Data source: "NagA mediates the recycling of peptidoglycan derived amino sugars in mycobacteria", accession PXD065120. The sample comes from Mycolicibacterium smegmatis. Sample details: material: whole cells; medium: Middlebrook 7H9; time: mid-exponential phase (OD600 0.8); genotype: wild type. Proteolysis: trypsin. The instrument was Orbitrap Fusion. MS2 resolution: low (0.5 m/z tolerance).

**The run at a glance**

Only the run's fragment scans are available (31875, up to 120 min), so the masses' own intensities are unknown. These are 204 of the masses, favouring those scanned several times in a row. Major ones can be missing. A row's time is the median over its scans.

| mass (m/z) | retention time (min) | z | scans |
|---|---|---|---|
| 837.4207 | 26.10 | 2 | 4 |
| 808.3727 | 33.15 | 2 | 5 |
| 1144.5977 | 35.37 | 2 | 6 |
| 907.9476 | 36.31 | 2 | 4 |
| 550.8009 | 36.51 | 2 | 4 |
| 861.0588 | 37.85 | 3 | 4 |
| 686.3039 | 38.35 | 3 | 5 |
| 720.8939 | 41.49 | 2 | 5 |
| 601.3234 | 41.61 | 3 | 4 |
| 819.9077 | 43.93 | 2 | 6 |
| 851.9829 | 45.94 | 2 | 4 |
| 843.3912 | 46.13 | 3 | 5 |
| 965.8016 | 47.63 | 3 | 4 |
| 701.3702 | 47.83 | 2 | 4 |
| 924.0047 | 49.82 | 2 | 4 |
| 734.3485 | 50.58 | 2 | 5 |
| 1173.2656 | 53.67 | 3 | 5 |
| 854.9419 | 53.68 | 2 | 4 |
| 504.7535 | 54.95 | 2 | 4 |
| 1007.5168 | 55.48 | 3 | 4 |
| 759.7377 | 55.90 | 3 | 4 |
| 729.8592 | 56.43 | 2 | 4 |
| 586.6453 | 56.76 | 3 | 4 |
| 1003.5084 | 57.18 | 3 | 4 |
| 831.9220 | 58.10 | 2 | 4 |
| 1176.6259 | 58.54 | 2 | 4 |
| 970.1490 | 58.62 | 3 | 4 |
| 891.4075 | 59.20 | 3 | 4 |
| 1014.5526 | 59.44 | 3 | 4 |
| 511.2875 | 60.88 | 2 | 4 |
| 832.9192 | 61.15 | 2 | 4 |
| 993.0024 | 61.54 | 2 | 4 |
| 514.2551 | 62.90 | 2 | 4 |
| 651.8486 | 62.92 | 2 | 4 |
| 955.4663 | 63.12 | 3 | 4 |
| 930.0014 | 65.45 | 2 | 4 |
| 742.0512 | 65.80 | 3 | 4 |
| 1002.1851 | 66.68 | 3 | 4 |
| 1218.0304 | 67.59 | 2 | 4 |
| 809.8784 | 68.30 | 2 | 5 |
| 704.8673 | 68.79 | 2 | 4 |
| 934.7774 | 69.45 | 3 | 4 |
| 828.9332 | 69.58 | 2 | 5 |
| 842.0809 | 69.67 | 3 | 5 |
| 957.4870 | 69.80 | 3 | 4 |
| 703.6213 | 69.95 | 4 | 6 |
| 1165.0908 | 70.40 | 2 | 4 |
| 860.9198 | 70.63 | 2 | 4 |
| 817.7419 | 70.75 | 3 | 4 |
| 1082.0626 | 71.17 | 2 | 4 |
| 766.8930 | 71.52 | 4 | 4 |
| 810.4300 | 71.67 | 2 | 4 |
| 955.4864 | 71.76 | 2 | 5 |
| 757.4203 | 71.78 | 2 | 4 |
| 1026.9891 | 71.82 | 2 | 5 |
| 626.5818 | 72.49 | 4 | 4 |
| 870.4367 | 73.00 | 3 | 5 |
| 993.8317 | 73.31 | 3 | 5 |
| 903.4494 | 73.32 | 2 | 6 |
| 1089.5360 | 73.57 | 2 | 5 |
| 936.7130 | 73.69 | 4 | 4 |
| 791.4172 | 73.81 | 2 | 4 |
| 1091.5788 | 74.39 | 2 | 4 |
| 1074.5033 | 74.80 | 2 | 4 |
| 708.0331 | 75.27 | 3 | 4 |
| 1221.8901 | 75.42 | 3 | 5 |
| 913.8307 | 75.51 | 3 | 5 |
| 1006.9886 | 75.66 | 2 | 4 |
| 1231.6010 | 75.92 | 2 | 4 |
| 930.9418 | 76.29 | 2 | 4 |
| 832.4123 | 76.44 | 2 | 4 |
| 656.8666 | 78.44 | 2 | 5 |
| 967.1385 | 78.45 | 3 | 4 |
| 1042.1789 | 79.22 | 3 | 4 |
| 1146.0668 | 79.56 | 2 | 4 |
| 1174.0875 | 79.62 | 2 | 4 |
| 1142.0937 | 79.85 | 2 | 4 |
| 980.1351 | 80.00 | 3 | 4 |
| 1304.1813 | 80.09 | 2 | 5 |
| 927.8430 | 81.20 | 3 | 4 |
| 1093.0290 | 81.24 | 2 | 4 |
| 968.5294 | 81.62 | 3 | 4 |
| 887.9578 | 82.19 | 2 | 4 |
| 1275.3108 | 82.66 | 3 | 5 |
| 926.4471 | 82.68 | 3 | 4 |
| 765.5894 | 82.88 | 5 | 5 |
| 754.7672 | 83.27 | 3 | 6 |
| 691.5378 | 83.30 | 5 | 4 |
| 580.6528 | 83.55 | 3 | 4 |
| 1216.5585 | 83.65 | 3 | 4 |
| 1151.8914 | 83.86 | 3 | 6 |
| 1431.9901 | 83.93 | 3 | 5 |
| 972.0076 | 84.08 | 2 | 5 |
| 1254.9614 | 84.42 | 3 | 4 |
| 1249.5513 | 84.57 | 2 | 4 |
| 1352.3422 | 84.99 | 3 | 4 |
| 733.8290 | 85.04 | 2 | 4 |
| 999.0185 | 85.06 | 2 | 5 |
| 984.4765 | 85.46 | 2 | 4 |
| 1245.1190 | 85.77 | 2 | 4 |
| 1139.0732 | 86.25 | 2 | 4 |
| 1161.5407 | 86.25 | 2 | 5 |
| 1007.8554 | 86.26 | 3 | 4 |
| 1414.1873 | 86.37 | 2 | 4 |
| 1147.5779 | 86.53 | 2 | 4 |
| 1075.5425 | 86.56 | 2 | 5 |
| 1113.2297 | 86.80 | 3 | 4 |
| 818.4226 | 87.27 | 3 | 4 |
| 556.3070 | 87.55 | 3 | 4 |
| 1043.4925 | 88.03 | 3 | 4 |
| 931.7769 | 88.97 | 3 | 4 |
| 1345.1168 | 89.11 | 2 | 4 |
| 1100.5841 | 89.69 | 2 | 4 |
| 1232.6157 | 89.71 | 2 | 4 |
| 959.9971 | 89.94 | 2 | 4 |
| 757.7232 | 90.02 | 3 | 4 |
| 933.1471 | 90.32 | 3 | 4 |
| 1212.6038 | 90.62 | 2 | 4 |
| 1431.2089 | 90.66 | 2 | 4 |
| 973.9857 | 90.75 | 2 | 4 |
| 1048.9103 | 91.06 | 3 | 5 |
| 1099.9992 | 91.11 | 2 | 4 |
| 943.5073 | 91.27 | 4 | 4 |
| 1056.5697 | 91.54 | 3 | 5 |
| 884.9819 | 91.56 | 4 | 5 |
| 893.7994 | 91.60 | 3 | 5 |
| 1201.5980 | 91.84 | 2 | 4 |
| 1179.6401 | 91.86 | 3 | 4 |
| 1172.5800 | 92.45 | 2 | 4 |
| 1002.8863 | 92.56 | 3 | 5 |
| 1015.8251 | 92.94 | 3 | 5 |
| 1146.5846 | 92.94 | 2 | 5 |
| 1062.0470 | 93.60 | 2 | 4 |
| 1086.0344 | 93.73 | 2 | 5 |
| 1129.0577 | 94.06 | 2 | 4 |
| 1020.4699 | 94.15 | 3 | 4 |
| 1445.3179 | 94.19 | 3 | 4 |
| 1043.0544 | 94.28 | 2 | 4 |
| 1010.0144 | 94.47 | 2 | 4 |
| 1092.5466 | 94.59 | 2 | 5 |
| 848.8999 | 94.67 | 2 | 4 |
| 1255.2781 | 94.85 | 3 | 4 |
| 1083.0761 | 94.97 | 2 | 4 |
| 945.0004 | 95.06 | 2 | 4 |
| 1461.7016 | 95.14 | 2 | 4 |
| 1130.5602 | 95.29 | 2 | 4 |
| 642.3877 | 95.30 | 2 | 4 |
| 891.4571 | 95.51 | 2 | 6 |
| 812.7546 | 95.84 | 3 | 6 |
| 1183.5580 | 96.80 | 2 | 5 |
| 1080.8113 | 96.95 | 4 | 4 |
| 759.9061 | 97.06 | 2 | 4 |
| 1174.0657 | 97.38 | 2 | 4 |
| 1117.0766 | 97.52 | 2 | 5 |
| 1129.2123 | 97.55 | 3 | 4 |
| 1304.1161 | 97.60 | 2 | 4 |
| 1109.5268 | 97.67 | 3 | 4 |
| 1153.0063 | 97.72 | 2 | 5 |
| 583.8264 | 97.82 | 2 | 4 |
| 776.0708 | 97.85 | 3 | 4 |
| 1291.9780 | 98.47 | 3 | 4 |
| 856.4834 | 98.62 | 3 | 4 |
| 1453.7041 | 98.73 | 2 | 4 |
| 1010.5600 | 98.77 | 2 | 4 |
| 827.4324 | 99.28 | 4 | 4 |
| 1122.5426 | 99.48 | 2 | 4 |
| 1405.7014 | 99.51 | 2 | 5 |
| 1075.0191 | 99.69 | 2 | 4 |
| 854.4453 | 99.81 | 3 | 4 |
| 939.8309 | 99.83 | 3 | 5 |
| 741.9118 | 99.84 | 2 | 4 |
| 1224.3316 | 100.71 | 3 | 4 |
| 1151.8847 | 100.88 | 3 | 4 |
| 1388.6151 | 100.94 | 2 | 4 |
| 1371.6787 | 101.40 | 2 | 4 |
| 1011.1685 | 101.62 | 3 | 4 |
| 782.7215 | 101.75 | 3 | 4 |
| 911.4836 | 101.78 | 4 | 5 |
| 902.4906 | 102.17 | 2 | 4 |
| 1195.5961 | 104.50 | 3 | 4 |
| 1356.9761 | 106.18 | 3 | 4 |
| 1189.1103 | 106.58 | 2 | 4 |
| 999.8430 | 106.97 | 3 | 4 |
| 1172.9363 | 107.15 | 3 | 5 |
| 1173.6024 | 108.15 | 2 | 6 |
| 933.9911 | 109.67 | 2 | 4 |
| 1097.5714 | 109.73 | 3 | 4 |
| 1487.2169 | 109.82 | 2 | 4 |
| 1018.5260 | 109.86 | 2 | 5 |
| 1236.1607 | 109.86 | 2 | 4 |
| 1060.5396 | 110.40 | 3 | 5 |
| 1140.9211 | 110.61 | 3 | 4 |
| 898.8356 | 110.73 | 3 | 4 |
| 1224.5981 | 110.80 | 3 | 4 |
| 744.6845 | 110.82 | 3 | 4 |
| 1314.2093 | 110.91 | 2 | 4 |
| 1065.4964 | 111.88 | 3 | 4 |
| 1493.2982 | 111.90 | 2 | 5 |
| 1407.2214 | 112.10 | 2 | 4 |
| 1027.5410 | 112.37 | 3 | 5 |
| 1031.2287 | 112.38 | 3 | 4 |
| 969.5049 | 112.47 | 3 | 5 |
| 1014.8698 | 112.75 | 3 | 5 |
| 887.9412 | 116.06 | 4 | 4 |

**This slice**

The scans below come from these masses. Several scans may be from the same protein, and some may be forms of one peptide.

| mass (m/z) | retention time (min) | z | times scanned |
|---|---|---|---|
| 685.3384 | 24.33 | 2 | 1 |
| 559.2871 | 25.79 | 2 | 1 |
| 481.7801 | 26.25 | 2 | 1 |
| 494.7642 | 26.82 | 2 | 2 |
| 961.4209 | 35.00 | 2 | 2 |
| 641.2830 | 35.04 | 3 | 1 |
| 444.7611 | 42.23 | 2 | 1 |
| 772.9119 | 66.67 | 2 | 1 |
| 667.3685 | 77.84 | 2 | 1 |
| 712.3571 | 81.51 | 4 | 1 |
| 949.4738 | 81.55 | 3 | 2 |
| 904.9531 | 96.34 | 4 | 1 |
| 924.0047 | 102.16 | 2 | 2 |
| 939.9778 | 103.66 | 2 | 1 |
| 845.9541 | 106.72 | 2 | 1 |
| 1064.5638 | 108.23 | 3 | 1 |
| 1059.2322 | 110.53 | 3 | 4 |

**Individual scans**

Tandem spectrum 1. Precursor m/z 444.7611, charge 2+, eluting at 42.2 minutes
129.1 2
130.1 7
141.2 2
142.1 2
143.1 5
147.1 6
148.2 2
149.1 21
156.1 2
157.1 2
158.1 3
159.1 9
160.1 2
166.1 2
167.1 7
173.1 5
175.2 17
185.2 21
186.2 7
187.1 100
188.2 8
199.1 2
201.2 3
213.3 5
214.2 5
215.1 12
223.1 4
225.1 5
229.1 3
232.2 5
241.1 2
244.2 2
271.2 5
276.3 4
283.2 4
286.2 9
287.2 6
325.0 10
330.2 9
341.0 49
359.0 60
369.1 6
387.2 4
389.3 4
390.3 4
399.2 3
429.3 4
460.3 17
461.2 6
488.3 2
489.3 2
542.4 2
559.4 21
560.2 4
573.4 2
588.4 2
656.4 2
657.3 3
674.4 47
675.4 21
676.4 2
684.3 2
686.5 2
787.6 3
Matched peaks: y1 +R at 175.2, y4 +TAI at 460.3, y5 +V at 559.4, y6 +D at 674.4, b2 +TL at 215.1, b3 +D at 330.2, b4 +V at 429.3, y1-NH3 at 158.1, y6-H2O at 656.4, a2 at 187.1, a6 at 573.4, y4 iso1 at 461.2, y5 iso1 at 560.2, y6 iso1 at 675.4
Suggested sequence: TLDVTAIR - confident

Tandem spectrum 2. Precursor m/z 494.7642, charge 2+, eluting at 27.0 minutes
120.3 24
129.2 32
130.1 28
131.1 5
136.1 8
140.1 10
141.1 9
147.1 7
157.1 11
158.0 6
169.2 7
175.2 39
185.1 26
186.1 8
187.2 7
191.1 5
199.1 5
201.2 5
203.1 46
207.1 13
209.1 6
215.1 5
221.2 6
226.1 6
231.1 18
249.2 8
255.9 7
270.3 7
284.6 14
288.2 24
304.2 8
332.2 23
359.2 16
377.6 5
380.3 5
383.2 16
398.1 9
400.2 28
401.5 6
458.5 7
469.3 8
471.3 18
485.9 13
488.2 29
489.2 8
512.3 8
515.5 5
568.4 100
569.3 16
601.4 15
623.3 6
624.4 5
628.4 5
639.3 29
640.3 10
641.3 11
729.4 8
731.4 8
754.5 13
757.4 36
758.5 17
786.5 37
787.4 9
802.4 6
Matched peaks: y3 +PQR at 400.2, y4 +A at 471.3, y5 +P at 568.4, y5++ at 284.6, y6 +A at 639.3, y7 +F at 786.5, b2 +TT at 203.1, y1-H2O at 157.1, y3-NH3 at 383.2, b2-H2O at 185.1, b3-H2O at 332.2, y1 or a2 at 175.2, prec-H2O++ at 485.9, y5 iso1 at 569.3, y6 iso1 at 640.3, y7 iso1 at 787.4
Suggested sequence: TTFAPAPQR - confident

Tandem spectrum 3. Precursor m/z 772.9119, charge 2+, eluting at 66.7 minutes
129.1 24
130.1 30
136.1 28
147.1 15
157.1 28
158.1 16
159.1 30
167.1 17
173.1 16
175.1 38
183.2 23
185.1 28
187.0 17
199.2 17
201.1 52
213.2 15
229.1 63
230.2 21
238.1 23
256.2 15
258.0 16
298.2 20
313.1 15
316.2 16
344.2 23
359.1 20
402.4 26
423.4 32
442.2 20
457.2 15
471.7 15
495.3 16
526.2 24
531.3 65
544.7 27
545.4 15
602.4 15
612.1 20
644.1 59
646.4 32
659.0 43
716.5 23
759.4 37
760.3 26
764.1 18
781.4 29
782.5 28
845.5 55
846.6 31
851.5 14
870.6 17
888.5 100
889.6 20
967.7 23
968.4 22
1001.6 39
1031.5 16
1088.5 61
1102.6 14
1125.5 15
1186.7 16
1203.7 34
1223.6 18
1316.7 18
Matched peaks: y1 +K at 147.1, y3 +RV at 402.4, y4 +E at 531.3, y5 +D at 646.4, y6 +L at 759.4, y7 +E at 888.5, y8 +L at 1001.6, y9 +S at 1088.5, y10 +D at 1203.7, y10++ at 602.4, y11 +L at 1316.7, y11++ at 659.0, y12++ +D at 716.5, b2 +ID at 229.1, b4 +LD at 457.2, y1-H2O at 129.1, y1-NH3 at 130.1, y7-H2O at 870.6, y10-NH3 at 1186.7, b5-H2O at 526.2, b10-H2O at 1125.5, a2 at 201.1, prec-H2O++ at 764.1, y7 iso1 at 889.6
Suggested sequence: IDLDSLELDERVK - confident

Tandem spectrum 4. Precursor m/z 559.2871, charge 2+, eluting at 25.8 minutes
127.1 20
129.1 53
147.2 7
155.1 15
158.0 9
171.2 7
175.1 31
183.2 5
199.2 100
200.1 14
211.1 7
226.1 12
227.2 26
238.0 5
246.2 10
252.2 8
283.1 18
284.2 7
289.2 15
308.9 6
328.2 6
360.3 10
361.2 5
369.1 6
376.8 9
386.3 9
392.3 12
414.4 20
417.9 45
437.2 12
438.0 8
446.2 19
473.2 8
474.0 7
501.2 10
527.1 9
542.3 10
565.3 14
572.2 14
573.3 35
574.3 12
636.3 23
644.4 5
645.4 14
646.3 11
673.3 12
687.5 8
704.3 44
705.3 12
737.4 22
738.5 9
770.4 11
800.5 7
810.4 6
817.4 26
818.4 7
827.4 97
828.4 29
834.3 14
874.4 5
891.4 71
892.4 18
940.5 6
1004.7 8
Matched peaks: y1 +R at 175.1, y2 +N at 289.2, y4 +M[+15.9949]E at 565.3, y5 +A at 636.3, y6 +T at 737.4, y6++ at 369.1, y7 +P at 834.3, y7++ at 417.9, y8 +G at 891.4, y8++ at 446.2, b2 +II at 227.2, b3 +G at 284.2, y8-NH3 at 874.4, a2 at 199.2, y6 iso1 at 738.5, y8 iso1 at 892.4
Suggested sequence: IIGPTAM[+15.9949]ENR - confident

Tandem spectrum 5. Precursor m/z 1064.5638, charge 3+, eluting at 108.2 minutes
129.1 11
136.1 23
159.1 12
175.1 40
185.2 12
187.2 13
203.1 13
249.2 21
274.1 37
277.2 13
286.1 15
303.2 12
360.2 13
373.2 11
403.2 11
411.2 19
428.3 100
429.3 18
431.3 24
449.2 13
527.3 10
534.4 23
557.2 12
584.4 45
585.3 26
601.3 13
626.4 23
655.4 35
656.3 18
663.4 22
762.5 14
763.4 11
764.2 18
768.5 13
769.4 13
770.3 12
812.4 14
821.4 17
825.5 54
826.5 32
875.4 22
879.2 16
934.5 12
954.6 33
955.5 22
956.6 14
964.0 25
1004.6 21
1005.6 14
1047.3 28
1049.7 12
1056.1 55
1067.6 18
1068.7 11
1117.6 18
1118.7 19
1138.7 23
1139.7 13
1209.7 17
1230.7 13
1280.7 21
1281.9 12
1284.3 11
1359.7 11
Matched peaks: y1 +R at 175.1, y2 +V at 274.1, y4 +PG at 428.3, y5 +V at 527.3, y6 +G at 584.4, y7 +A at 655.4, y8 +L at 768.5, y9 +G at 825.5, y10 +E at 954.6, y11 +L at 1067.6, y12 +A at 1138.7, y13 +A at 1209.7, y14 +A at 1280.7, b2 +YL at 277.2, b4 +TA at 449.2, b9 at 934.5, y4-NH3 at 411.2, y11-H2O at 1049.7, b3-H2O at 360.2, b4-H2O at 431.3, b6-H2O at 601.3, a2 at 249.2, a5 or y11++ at 534.4, Imm-Y at 136.1, y4 iso1 at 429.3, y7 iso1 at 656.3, y9 iso1 at 826.5, y10 iso1 at 955.5, y11 iso1 at 1068.7, y12 iso1 at 1139.7, y14 iso1 at 1281.9
Suggested sequence: YLTALGM[+15.9949]PAVEAHEAELVAAALEGLAGVPGVR - confident

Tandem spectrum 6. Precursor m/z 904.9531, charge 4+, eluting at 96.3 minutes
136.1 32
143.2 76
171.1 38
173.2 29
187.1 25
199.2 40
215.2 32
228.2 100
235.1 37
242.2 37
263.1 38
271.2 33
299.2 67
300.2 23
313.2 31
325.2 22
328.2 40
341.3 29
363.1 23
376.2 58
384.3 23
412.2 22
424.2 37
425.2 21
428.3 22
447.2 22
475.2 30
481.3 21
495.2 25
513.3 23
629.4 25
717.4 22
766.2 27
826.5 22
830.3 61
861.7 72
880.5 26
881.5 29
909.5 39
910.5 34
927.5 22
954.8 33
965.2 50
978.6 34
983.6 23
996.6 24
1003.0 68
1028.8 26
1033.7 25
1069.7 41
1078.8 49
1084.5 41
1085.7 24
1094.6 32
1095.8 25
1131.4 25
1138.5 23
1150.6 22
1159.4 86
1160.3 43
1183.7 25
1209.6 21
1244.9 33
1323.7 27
Matched peaks: y3 +GHK at 341.3, y4 +S at 428.3, y7 +AAF at 717.4, y8 +Y at 880.5, y10 +VD at 1094.6, y11 +D at 1209.6, y21++ at 1159.4, y27+++ at 965.2, b2 +AV at 171.1, b3 +G at 228.2, b4 +A at 299.2, b5 +L at 412.2, b6 +T at 513.3, y6-NH3 at 629.4, b6-H2O at 495.2, b11-H2O at 996.6, a2 at 143.2, a5 at 384.3, y14++ or b23+++ at 766.2, Imm-Y at 136.1, y10 iso1 at 1095.8
Suggested sequence: AVGALTVLDACQSAPHQPVDLHALDVDYAAFSGHK - probable

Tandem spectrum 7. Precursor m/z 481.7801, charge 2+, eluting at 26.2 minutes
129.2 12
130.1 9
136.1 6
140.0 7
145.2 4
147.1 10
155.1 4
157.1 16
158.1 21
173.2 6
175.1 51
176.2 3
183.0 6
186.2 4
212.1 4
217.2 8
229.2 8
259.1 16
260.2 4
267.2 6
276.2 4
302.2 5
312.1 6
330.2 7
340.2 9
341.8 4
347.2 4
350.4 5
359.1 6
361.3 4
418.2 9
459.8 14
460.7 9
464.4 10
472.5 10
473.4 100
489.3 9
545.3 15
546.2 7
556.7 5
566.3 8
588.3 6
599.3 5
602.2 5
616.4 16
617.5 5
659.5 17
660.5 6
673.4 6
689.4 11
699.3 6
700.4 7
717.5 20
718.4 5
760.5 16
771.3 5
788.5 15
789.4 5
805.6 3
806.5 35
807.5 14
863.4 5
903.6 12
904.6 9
Matched peaks: y1 +R at 175.1, y3 +TA at 347.2, y4 +A at 418.2, y5 +A at 489.3, y7 +GI at 659.5, y8 +F at 806.5, b3 +RFG at 361.3, b5 +IA at 545.3, b6 +A at 616.4, b7 +T at 717.5, b8 +A at 788.5, y1-H2O at 157.1, y1-NH3 at 158.1, y2-NH3 at 229.2, b6-NH3 at 599.3, b7-H2O at 699.3, b7-NH3 at 700.4, b8-NH3 at 771.3, a1 at 129.2, a2 at 276.2, a7 at 689.4, b5 iso1 at 546.2, b6 iso1 at 617.5, y7 iso1 at 660.5, b7 iso1 at 718.4, y8 iso1 at 807.5
Suggested sequence: RFGIAATAR - confident

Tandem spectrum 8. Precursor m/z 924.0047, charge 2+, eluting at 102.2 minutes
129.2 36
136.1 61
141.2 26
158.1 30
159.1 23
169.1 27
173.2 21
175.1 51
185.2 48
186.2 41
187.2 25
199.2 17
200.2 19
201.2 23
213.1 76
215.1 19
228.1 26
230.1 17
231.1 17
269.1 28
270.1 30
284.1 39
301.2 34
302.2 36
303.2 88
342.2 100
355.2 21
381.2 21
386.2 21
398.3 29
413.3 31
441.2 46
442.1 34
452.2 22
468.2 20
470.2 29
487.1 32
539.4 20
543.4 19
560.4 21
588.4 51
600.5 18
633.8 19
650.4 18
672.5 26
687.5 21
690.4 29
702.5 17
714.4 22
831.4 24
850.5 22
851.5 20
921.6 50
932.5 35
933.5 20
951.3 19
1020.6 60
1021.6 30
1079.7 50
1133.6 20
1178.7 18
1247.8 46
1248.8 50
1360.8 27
Matched peaks: y1 +R at 175.1, y2 +K at 303.2, y5 +LGD at 588.4, y6 +V at 687.5, y7 +Y at 850.5, y8 +A at 921.6, y9 +V at 1020.6, y10 +L at 1133.6, y11 +N at 1247.8, y12 +I at 1360.8, b5 at 487.1, b6 +I at 600.5, b7 +N at 714.4, b2-NH3 at 169.1, b3-H2O at 269.1, b3-NH3 at 270.1, b4-H2O at 398.3, b5-NH3 at 470.2, a2 or y1-NH3 at 158.1, Imm-Y at 136.1, y9 iso1 at 1021.6
Suggested sequence: NATEAINLVAYVLGDKR - confident

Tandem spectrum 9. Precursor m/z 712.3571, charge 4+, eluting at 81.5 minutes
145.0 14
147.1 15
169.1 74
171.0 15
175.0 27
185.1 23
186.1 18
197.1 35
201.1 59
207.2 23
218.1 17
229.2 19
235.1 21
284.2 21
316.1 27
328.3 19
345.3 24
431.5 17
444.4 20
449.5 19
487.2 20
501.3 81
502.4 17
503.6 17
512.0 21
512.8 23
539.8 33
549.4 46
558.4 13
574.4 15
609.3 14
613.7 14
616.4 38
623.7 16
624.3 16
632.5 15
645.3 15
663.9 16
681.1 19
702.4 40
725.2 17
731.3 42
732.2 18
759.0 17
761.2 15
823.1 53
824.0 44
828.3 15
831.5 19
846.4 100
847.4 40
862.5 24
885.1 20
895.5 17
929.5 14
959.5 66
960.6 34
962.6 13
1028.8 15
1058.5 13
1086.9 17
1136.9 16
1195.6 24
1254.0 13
Matched peaks: y1 +R at 175.0, y3 +AV at 345.3, y4 +V at 444.4, y5 +G at 501.3, y6 +D at 616.4, y7 +D at 731.3, y8 +D at 846.4, y9 +L at 959.5, y10 +V at 1058.5, y21+++ at 725.2, y22++ +V at 1136.9, b2 +GS at 145.0, y3-NH3 at 328.3, y5 iso1 at 502.4, y7 iso1 at 732.2, y8 iso1 at 847.4, y9 iso1 at 960.6
Suggested sequence: GSPVSFVVDGVHAHDVGQVLDDDGVAVR - confident

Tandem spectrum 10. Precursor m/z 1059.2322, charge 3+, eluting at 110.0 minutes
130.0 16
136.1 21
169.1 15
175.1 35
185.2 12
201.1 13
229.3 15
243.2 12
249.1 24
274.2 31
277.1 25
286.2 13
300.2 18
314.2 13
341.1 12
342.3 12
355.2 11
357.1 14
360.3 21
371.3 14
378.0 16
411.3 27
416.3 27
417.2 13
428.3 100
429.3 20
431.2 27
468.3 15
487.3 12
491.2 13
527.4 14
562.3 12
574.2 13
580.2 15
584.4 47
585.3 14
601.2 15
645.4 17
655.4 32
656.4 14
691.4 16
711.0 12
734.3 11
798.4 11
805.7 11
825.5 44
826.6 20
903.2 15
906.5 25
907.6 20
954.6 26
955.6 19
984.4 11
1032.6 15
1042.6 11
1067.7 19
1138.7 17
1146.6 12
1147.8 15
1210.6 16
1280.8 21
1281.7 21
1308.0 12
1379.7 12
Relative to scan 5, this peptide measures about 15.99 Da lighter. Recurring here: scan 5's y5, y6, y7, y9, y10, y11, y12 and y14.
Matched peaks: y1 +R at 175.1, y2 +V at 274.2, y4 +PG at 428.3, y5 +V at 527.4, y6 +G at 584.4, y7 +A at 655.4, y9 +GL at 825.5, y10 +E at 954.6, y11 +L at 1067.7, y12 +A at 1138.7, y14 +AA at 1280.8, y15 +V at 1379.7, y27++ at 1308.0, b2 +YL at 277.1, b5 +TAL at 562.3, b11 at 1146.6, y3-NH3 at 314.2, b3-H2O at 360.3, b4-H2O at 431.2, a2 at 249.1, Imm-Y at 136.1, y4 iso1 at 429.3, y6 iso1 at 585.3, y7 iso1 at 656.4, y9 iso1 at 826.6, y10 iso1 at 955.6, y14 iso1 at 1281.7
Suggested sequence: YLTALGMPAVEAHEAELVAAALEGLAGVPGVR - confident

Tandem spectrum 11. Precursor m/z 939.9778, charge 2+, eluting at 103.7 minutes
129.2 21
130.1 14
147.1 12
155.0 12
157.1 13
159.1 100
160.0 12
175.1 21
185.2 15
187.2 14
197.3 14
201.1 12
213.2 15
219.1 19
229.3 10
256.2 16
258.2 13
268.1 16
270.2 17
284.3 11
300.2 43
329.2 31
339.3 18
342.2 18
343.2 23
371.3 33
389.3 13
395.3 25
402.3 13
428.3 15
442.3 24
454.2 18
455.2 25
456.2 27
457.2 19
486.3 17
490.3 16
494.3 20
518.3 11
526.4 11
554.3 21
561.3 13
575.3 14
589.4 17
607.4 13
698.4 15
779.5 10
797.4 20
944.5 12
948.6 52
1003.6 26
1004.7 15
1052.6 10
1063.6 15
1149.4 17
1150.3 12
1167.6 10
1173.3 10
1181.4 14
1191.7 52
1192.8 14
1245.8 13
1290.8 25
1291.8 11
Matched peaks: y1 +K at 147.1, y3 +FT at 395.3, y4 +V at 494.3, y5 +L at 607.4, y8 +PDE at 948.6, y9 +D at 1063.6, y11 +GA at 1191.7, y12 +V at 1290.8, b2 +AD at 187.2, b3 +I at 300.2, b4 +A at 371.3, b5 +A at 442.3, y1-H2O at 129.2, a2 at 159.1, a4 at 343.2, a6 at 561.3, b6 or y5-H2O at 589.4, y11 iso1 at 1192.8, y12 iso1 at 1291.8
Suggested sequence: ADIAAFVGADPDELVFTK - confident

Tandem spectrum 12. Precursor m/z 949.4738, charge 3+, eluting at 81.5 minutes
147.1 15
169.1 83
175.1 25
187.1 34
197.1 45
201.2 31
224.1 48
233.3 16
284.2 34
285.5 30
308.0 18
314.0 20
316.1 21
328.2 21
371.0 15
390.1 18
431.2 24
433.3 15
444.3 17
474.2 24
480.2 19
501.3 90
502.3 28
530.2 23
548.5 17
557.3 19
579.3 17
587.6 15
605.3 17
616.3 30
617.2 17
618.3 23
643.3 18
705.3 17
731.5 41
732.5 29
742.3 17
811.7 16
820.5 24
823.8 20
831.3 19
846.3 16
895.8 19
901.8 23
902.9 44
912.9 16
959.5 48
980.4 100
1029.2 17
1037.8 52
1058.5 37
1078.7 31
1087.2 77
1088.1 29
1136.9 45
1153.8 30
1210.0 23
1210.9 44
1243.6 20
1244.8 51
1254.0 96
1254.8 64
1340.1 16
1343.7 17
Same neutral mass as scan 9, in a different charge state and at about the same time. Recurring here: that scan's y1, y4, y5, y6, y7, y8, y9 and y22++.
Matched peaks: y1 +R at 175.1, y4 +VAV at 444.3, y5 +G at 501.3, y6 +D at 616.3, y7 +D at 731.5, y8 +D at 846.3, y9 +L at 959.5, y9++ at 480.2, y12 +GQV at 1243.6, y19++ at 980.4, y20++ +D at 1037.8, y21++ +V at 1087.2, y22++ +V at 1136.9, y23++ +F at 1210.0, y24++ +S at 1254.0, b17++ at 831.3, y3-NH3 at 328.2, b3-H2O at 224.1, b6-H2O at 557.3, y26+++ or y17++ at 901.8, y10 or b21++ at 1058.5, y5 iso1 at 502.3
Suggested sequence: GSPVSFVVDGVHAHDVGQVLDDDGVAVR - confident

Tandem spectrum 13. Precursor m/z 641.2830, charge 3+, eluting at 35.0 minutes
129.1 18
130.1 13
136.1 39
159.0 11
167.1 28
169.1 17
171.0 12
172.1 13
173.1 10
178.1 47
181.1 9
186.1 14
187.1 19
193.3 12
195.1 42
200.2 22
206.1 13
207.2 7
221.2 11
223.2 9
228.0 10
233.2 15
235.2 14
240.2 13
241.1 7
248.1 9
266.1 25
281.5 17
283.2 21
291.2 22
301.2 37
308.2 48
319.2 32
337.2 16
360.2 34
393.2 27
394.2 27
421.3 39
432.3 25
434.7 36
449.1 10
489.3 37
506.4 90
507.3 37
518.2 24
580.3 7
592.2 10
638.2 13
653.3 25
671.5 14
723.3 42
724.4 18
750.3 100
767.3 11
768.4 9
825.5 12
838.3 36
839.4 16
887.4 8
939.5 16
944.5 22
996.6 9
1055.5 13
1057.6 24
Matched peaks: y3 +QGR at 360.2, y4 +E at 489.3, y6 +AY at 723.3, y7 +D at 838.3, y8 +T at 939.5, b2 +GA at 129.1, b3 +H at 266.1, b6 +QLM at 638.2, b7 +E at 767.3, b3-H2O at 248.1, b7-NH3 at 750.3, Imm-Y at 136.1, y6 iso1 at 724.4, y7 iso1 at 839.4
Suggested sequence: GAHQLMEESTDAYEQGR - confident

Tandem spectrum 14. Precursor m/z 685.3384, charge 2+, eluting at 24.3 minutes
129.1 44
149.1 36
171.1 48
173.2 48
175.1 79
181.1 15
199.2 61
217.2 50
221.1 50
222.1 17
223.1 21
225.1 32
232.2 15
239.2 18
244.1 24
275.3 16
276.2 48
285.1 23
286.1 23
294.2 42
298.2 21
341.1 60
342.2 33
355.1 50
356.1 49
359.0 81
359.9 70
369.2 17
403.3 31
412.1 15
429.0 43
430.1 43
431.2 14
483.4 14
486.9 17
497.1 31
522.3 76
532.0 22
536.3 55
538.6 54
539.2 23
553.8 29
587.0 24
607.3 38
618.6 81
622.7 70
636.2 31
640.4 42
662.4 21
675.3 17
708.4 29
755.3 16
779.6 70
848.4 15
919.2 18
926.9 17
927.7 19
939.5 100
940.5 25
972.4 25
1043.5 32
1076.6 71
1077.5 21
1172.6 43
Matched peaks: y1 +R at 175.1, y4 +PLH at 522.3, y5 +W at 708.4, y6 +A at 779.6, y7 +C[+57.0215] at 939.5, y8 +H at 1076.6, y9++ +H at 607.3, b3 +VGH at 294.2, b6 +HC[+57.0215]A at 662.4, b7 +W at 848.4, b3-H2O at 276.2, a2 at 129.1, a4 at 403.3, y7 iso1 at 940.5, y8 iso1 at 1077.5
Suggested sequence: VGHHC[+57.0215]AWPLHR - confident

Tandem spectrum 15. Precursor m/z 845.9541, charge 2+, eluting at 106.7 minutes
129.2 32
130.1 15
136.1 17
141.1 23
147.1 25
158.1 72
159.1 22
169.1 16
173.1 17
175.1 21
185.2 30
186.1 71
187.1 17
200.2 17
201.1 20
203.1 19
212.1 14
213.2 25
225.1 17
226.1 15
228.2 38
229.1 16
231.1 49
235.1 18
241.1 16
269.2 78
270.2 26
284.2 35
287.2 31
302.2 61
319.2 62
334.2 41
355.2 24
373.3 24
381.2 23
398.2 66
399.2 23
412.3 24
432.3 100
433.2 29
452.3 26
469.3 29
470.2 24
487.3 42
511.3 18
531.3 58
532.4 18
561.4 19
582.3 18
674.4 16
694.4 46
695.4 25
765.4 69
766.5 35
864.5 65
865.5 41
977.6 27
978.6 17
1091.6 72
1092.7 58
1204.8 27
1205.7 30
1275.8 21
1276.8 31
Compared with scan 8, the neutral mass is about 156.10 Da lighter. The peaks in common include scan 8's b5. Moved by the same mass: scan 8's y2 to 147.1 (y1 here), y5 to 432.3 (y4 here), y6 to 531.3 (y5 here), y7 to 694.4 (y6 here), y8 to 765.4 (y7 here).
Matched peaks: y1 +K at 147.1, y3 +GD at 319.2, y4 +L at 432.3, y5 +V at 531.3, y6 +Y at 694.4, y7 +A at 765.4, y8 +V at 864.5, y9 +L at 977.6, y10 +N at 1091.6, y11 +I at 1204.8, y12 +A at 1275.8, b2 +NA at 186.1, b3 +T at 287.2, b5 +EA at 487.3, y1-H2O at 129.2, y3-NH3 at 302.2, b2-NH3 at 169.1, b3-H2O at 269.2, b4-H2O at 398.2, b5-H2O at 469.3, b6-H2O at 582.3, a2 at 158.1, Imm-Y at 136.1, y4 iso1 at 433.2, y5 iso1 at 532.4, y6 iso1 at 695.4, y7 iso1 at 766.5, y8 iso1 at 865.5, y9 iso1 at 978.6, y10 iso1 at 1092.7
Suggested sequence: NATEAINLVAYVLGDK - confident

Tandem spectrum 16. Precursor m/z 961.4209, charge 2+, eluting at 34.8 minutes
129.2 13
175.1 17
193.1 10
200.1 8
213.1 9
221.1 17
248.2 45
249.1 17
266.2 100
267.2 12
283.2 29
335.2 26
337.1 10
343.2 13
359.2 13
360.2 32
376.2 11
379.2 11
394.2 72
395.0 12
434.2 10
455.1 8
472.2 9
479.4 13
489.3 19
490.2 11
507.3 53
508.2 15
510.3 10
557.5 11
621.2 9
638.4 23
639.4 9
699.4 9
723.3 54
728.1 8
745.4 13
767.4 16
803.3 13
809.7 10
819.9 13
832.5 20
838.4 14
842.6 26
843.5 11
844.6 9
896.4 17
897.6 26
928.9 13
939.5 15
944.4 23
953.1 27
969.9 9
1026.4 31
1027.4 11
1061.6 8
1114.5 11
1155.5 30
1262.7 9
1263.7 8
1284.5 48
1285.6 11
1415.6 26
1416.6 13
The same neutral mass as scan 13, in a different charge state and at about the same time. The peaks in common include scan 13's b2, b3, b6, b7, y3, y6, y7 and y8.
Matched peaks: y1 +R at 175.1, y3 +QG at 360.2, y6 +AYE at 723.3, y7 +D at 838.4, y8 +T at 939.5, y9 +S at 1026.4, y10 +E at 1155.5, y11 +E at 1284.5, y12 +M at 1415.6, y15++ +HQL at 897.6, b2 +GA at 129.2, b3 +H at 266.2, b4 +Q at 394.2, b5 +L at 507.3, b6 +M at 638.4, b7 +E at 767.4, b8 +E at 896.4, y3-NH3 at 343.2, y4-NH3 at 472.2, b3-H2O at 248.2, b4-H2O at 376.2, b6-NH3 at 621.2, a5 at 479.4, y4 or b5-H2O at 489.3, b4 iso1 at 395.0, b5 iso1 at 508.2, b6 iso1 at 639.4, y9 iso1 at 1027.4, y11 iso1 at 1285.6
Suggested sequence: GAHQLMEESTDAYEQGR - confident

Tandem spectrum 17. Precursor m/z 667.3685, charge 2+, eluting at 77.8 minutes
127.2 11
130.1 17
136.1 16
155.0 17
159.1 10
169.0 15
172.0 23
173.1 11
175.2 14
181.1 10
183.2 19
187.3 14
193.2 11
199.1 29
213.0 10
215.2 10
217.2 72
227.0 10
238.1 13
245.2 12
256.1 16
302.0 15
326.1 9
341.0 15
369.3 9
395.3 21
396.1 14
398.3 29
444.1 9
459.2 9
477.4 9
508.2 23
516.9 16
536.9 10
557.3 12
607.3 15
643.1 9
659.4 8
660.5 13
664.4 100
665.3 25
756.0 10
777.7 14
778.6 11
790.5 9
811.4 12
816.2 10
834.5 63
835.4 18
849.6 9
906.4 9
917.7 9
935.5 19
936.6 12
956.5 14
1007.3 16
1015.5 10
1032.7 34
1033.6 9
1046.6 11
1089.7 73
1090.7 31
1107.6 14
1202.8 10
Matched peaks: y1 +R at 175.2, y3 +YG at 395.3, y4 +L at 508.2, y5 +V at 607.3, y6 +G at 664.4, y8 +GI at 834.5, y9 +T at 935.5, y10 +P at 1032.7, y10++ at 516.9, y11 +G at 1089.7, y12 +L at 1202.8, b2 +ML at 245.2, b6 at 557.3, y2-NH3 at 215.2, a2 at 217.2, Imm-Y at 136.1, y6 iso1 at 665.3, y8 iso1 at 835.4, y9 iso1 at 936.6, y10 iso1 at 1033.6, y11 iso1 at 1090.7
Suggested sequence: MLGPTGIGVLYGR - confident

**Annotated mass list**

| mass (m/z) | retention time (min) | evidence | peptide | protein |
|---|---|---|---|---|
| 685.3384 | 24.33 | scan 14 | VGHHC[+57.0215]AWPLHR | csd |
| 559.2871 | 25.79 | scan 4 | IIGPTAM[+15.9949]ENR | csd |
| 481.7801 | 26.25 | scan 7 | RFGIAATAR | csd |
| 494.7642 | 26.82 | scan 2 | TTFAPAPQR | csd |
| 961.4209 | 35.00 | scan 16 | GAHQLMEESTDAYEQGR | csd |
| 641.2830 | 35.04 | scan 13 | GAHQLMEESTDAYEQGR | csd |
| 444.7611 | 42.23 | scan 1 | TLDVTAIR | csd |
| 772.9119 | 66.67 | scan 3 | IDLDSLELDERVK | csd |
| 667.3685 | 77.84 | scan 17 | MLGPTGIGVLYGR | csd |
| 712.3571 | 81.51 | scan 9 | GSPVSFVVDGVHAHDVGQVLDDDGVAVR | csd |
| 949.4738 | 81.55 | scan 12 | GSPVSFVVDGVHAHDVGQVLDDDGVAVR | csd |
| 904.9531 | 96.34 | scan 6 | AVGALTVLDACQSAPHQPVDLHALDVDYAAFSGHK | csd |
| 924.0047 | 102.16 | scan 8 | NATEAINLVAYVLGDKR | csd |
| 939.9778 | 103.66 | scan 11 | ADIAAFVGADPDELVFTK | csd |
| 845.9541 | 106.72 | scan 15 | NATEAINLVAYVLGDK | csd |
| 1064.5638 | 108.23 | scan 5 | YLTALGM[+15.9949]PAVEAHEAELVAAALEGLAGVPGVR | csd |
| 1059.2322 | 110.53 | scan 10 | YLTALGMPAVEAHEAELVAAALEGLAGVPGVR | csd |

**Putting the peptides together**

- Scans 1, 2, 3, 4, 5, 6, 7, 8, 9, 10, 11, 12, 13, 14, 15, 16 and 17: 14 peptides of Cysteine desulfurase (csd, I7FDC2). These scans cover residues 6-13, 62-113, 160-172, 198-245, 270-278 and 298-387 of its 414 residues.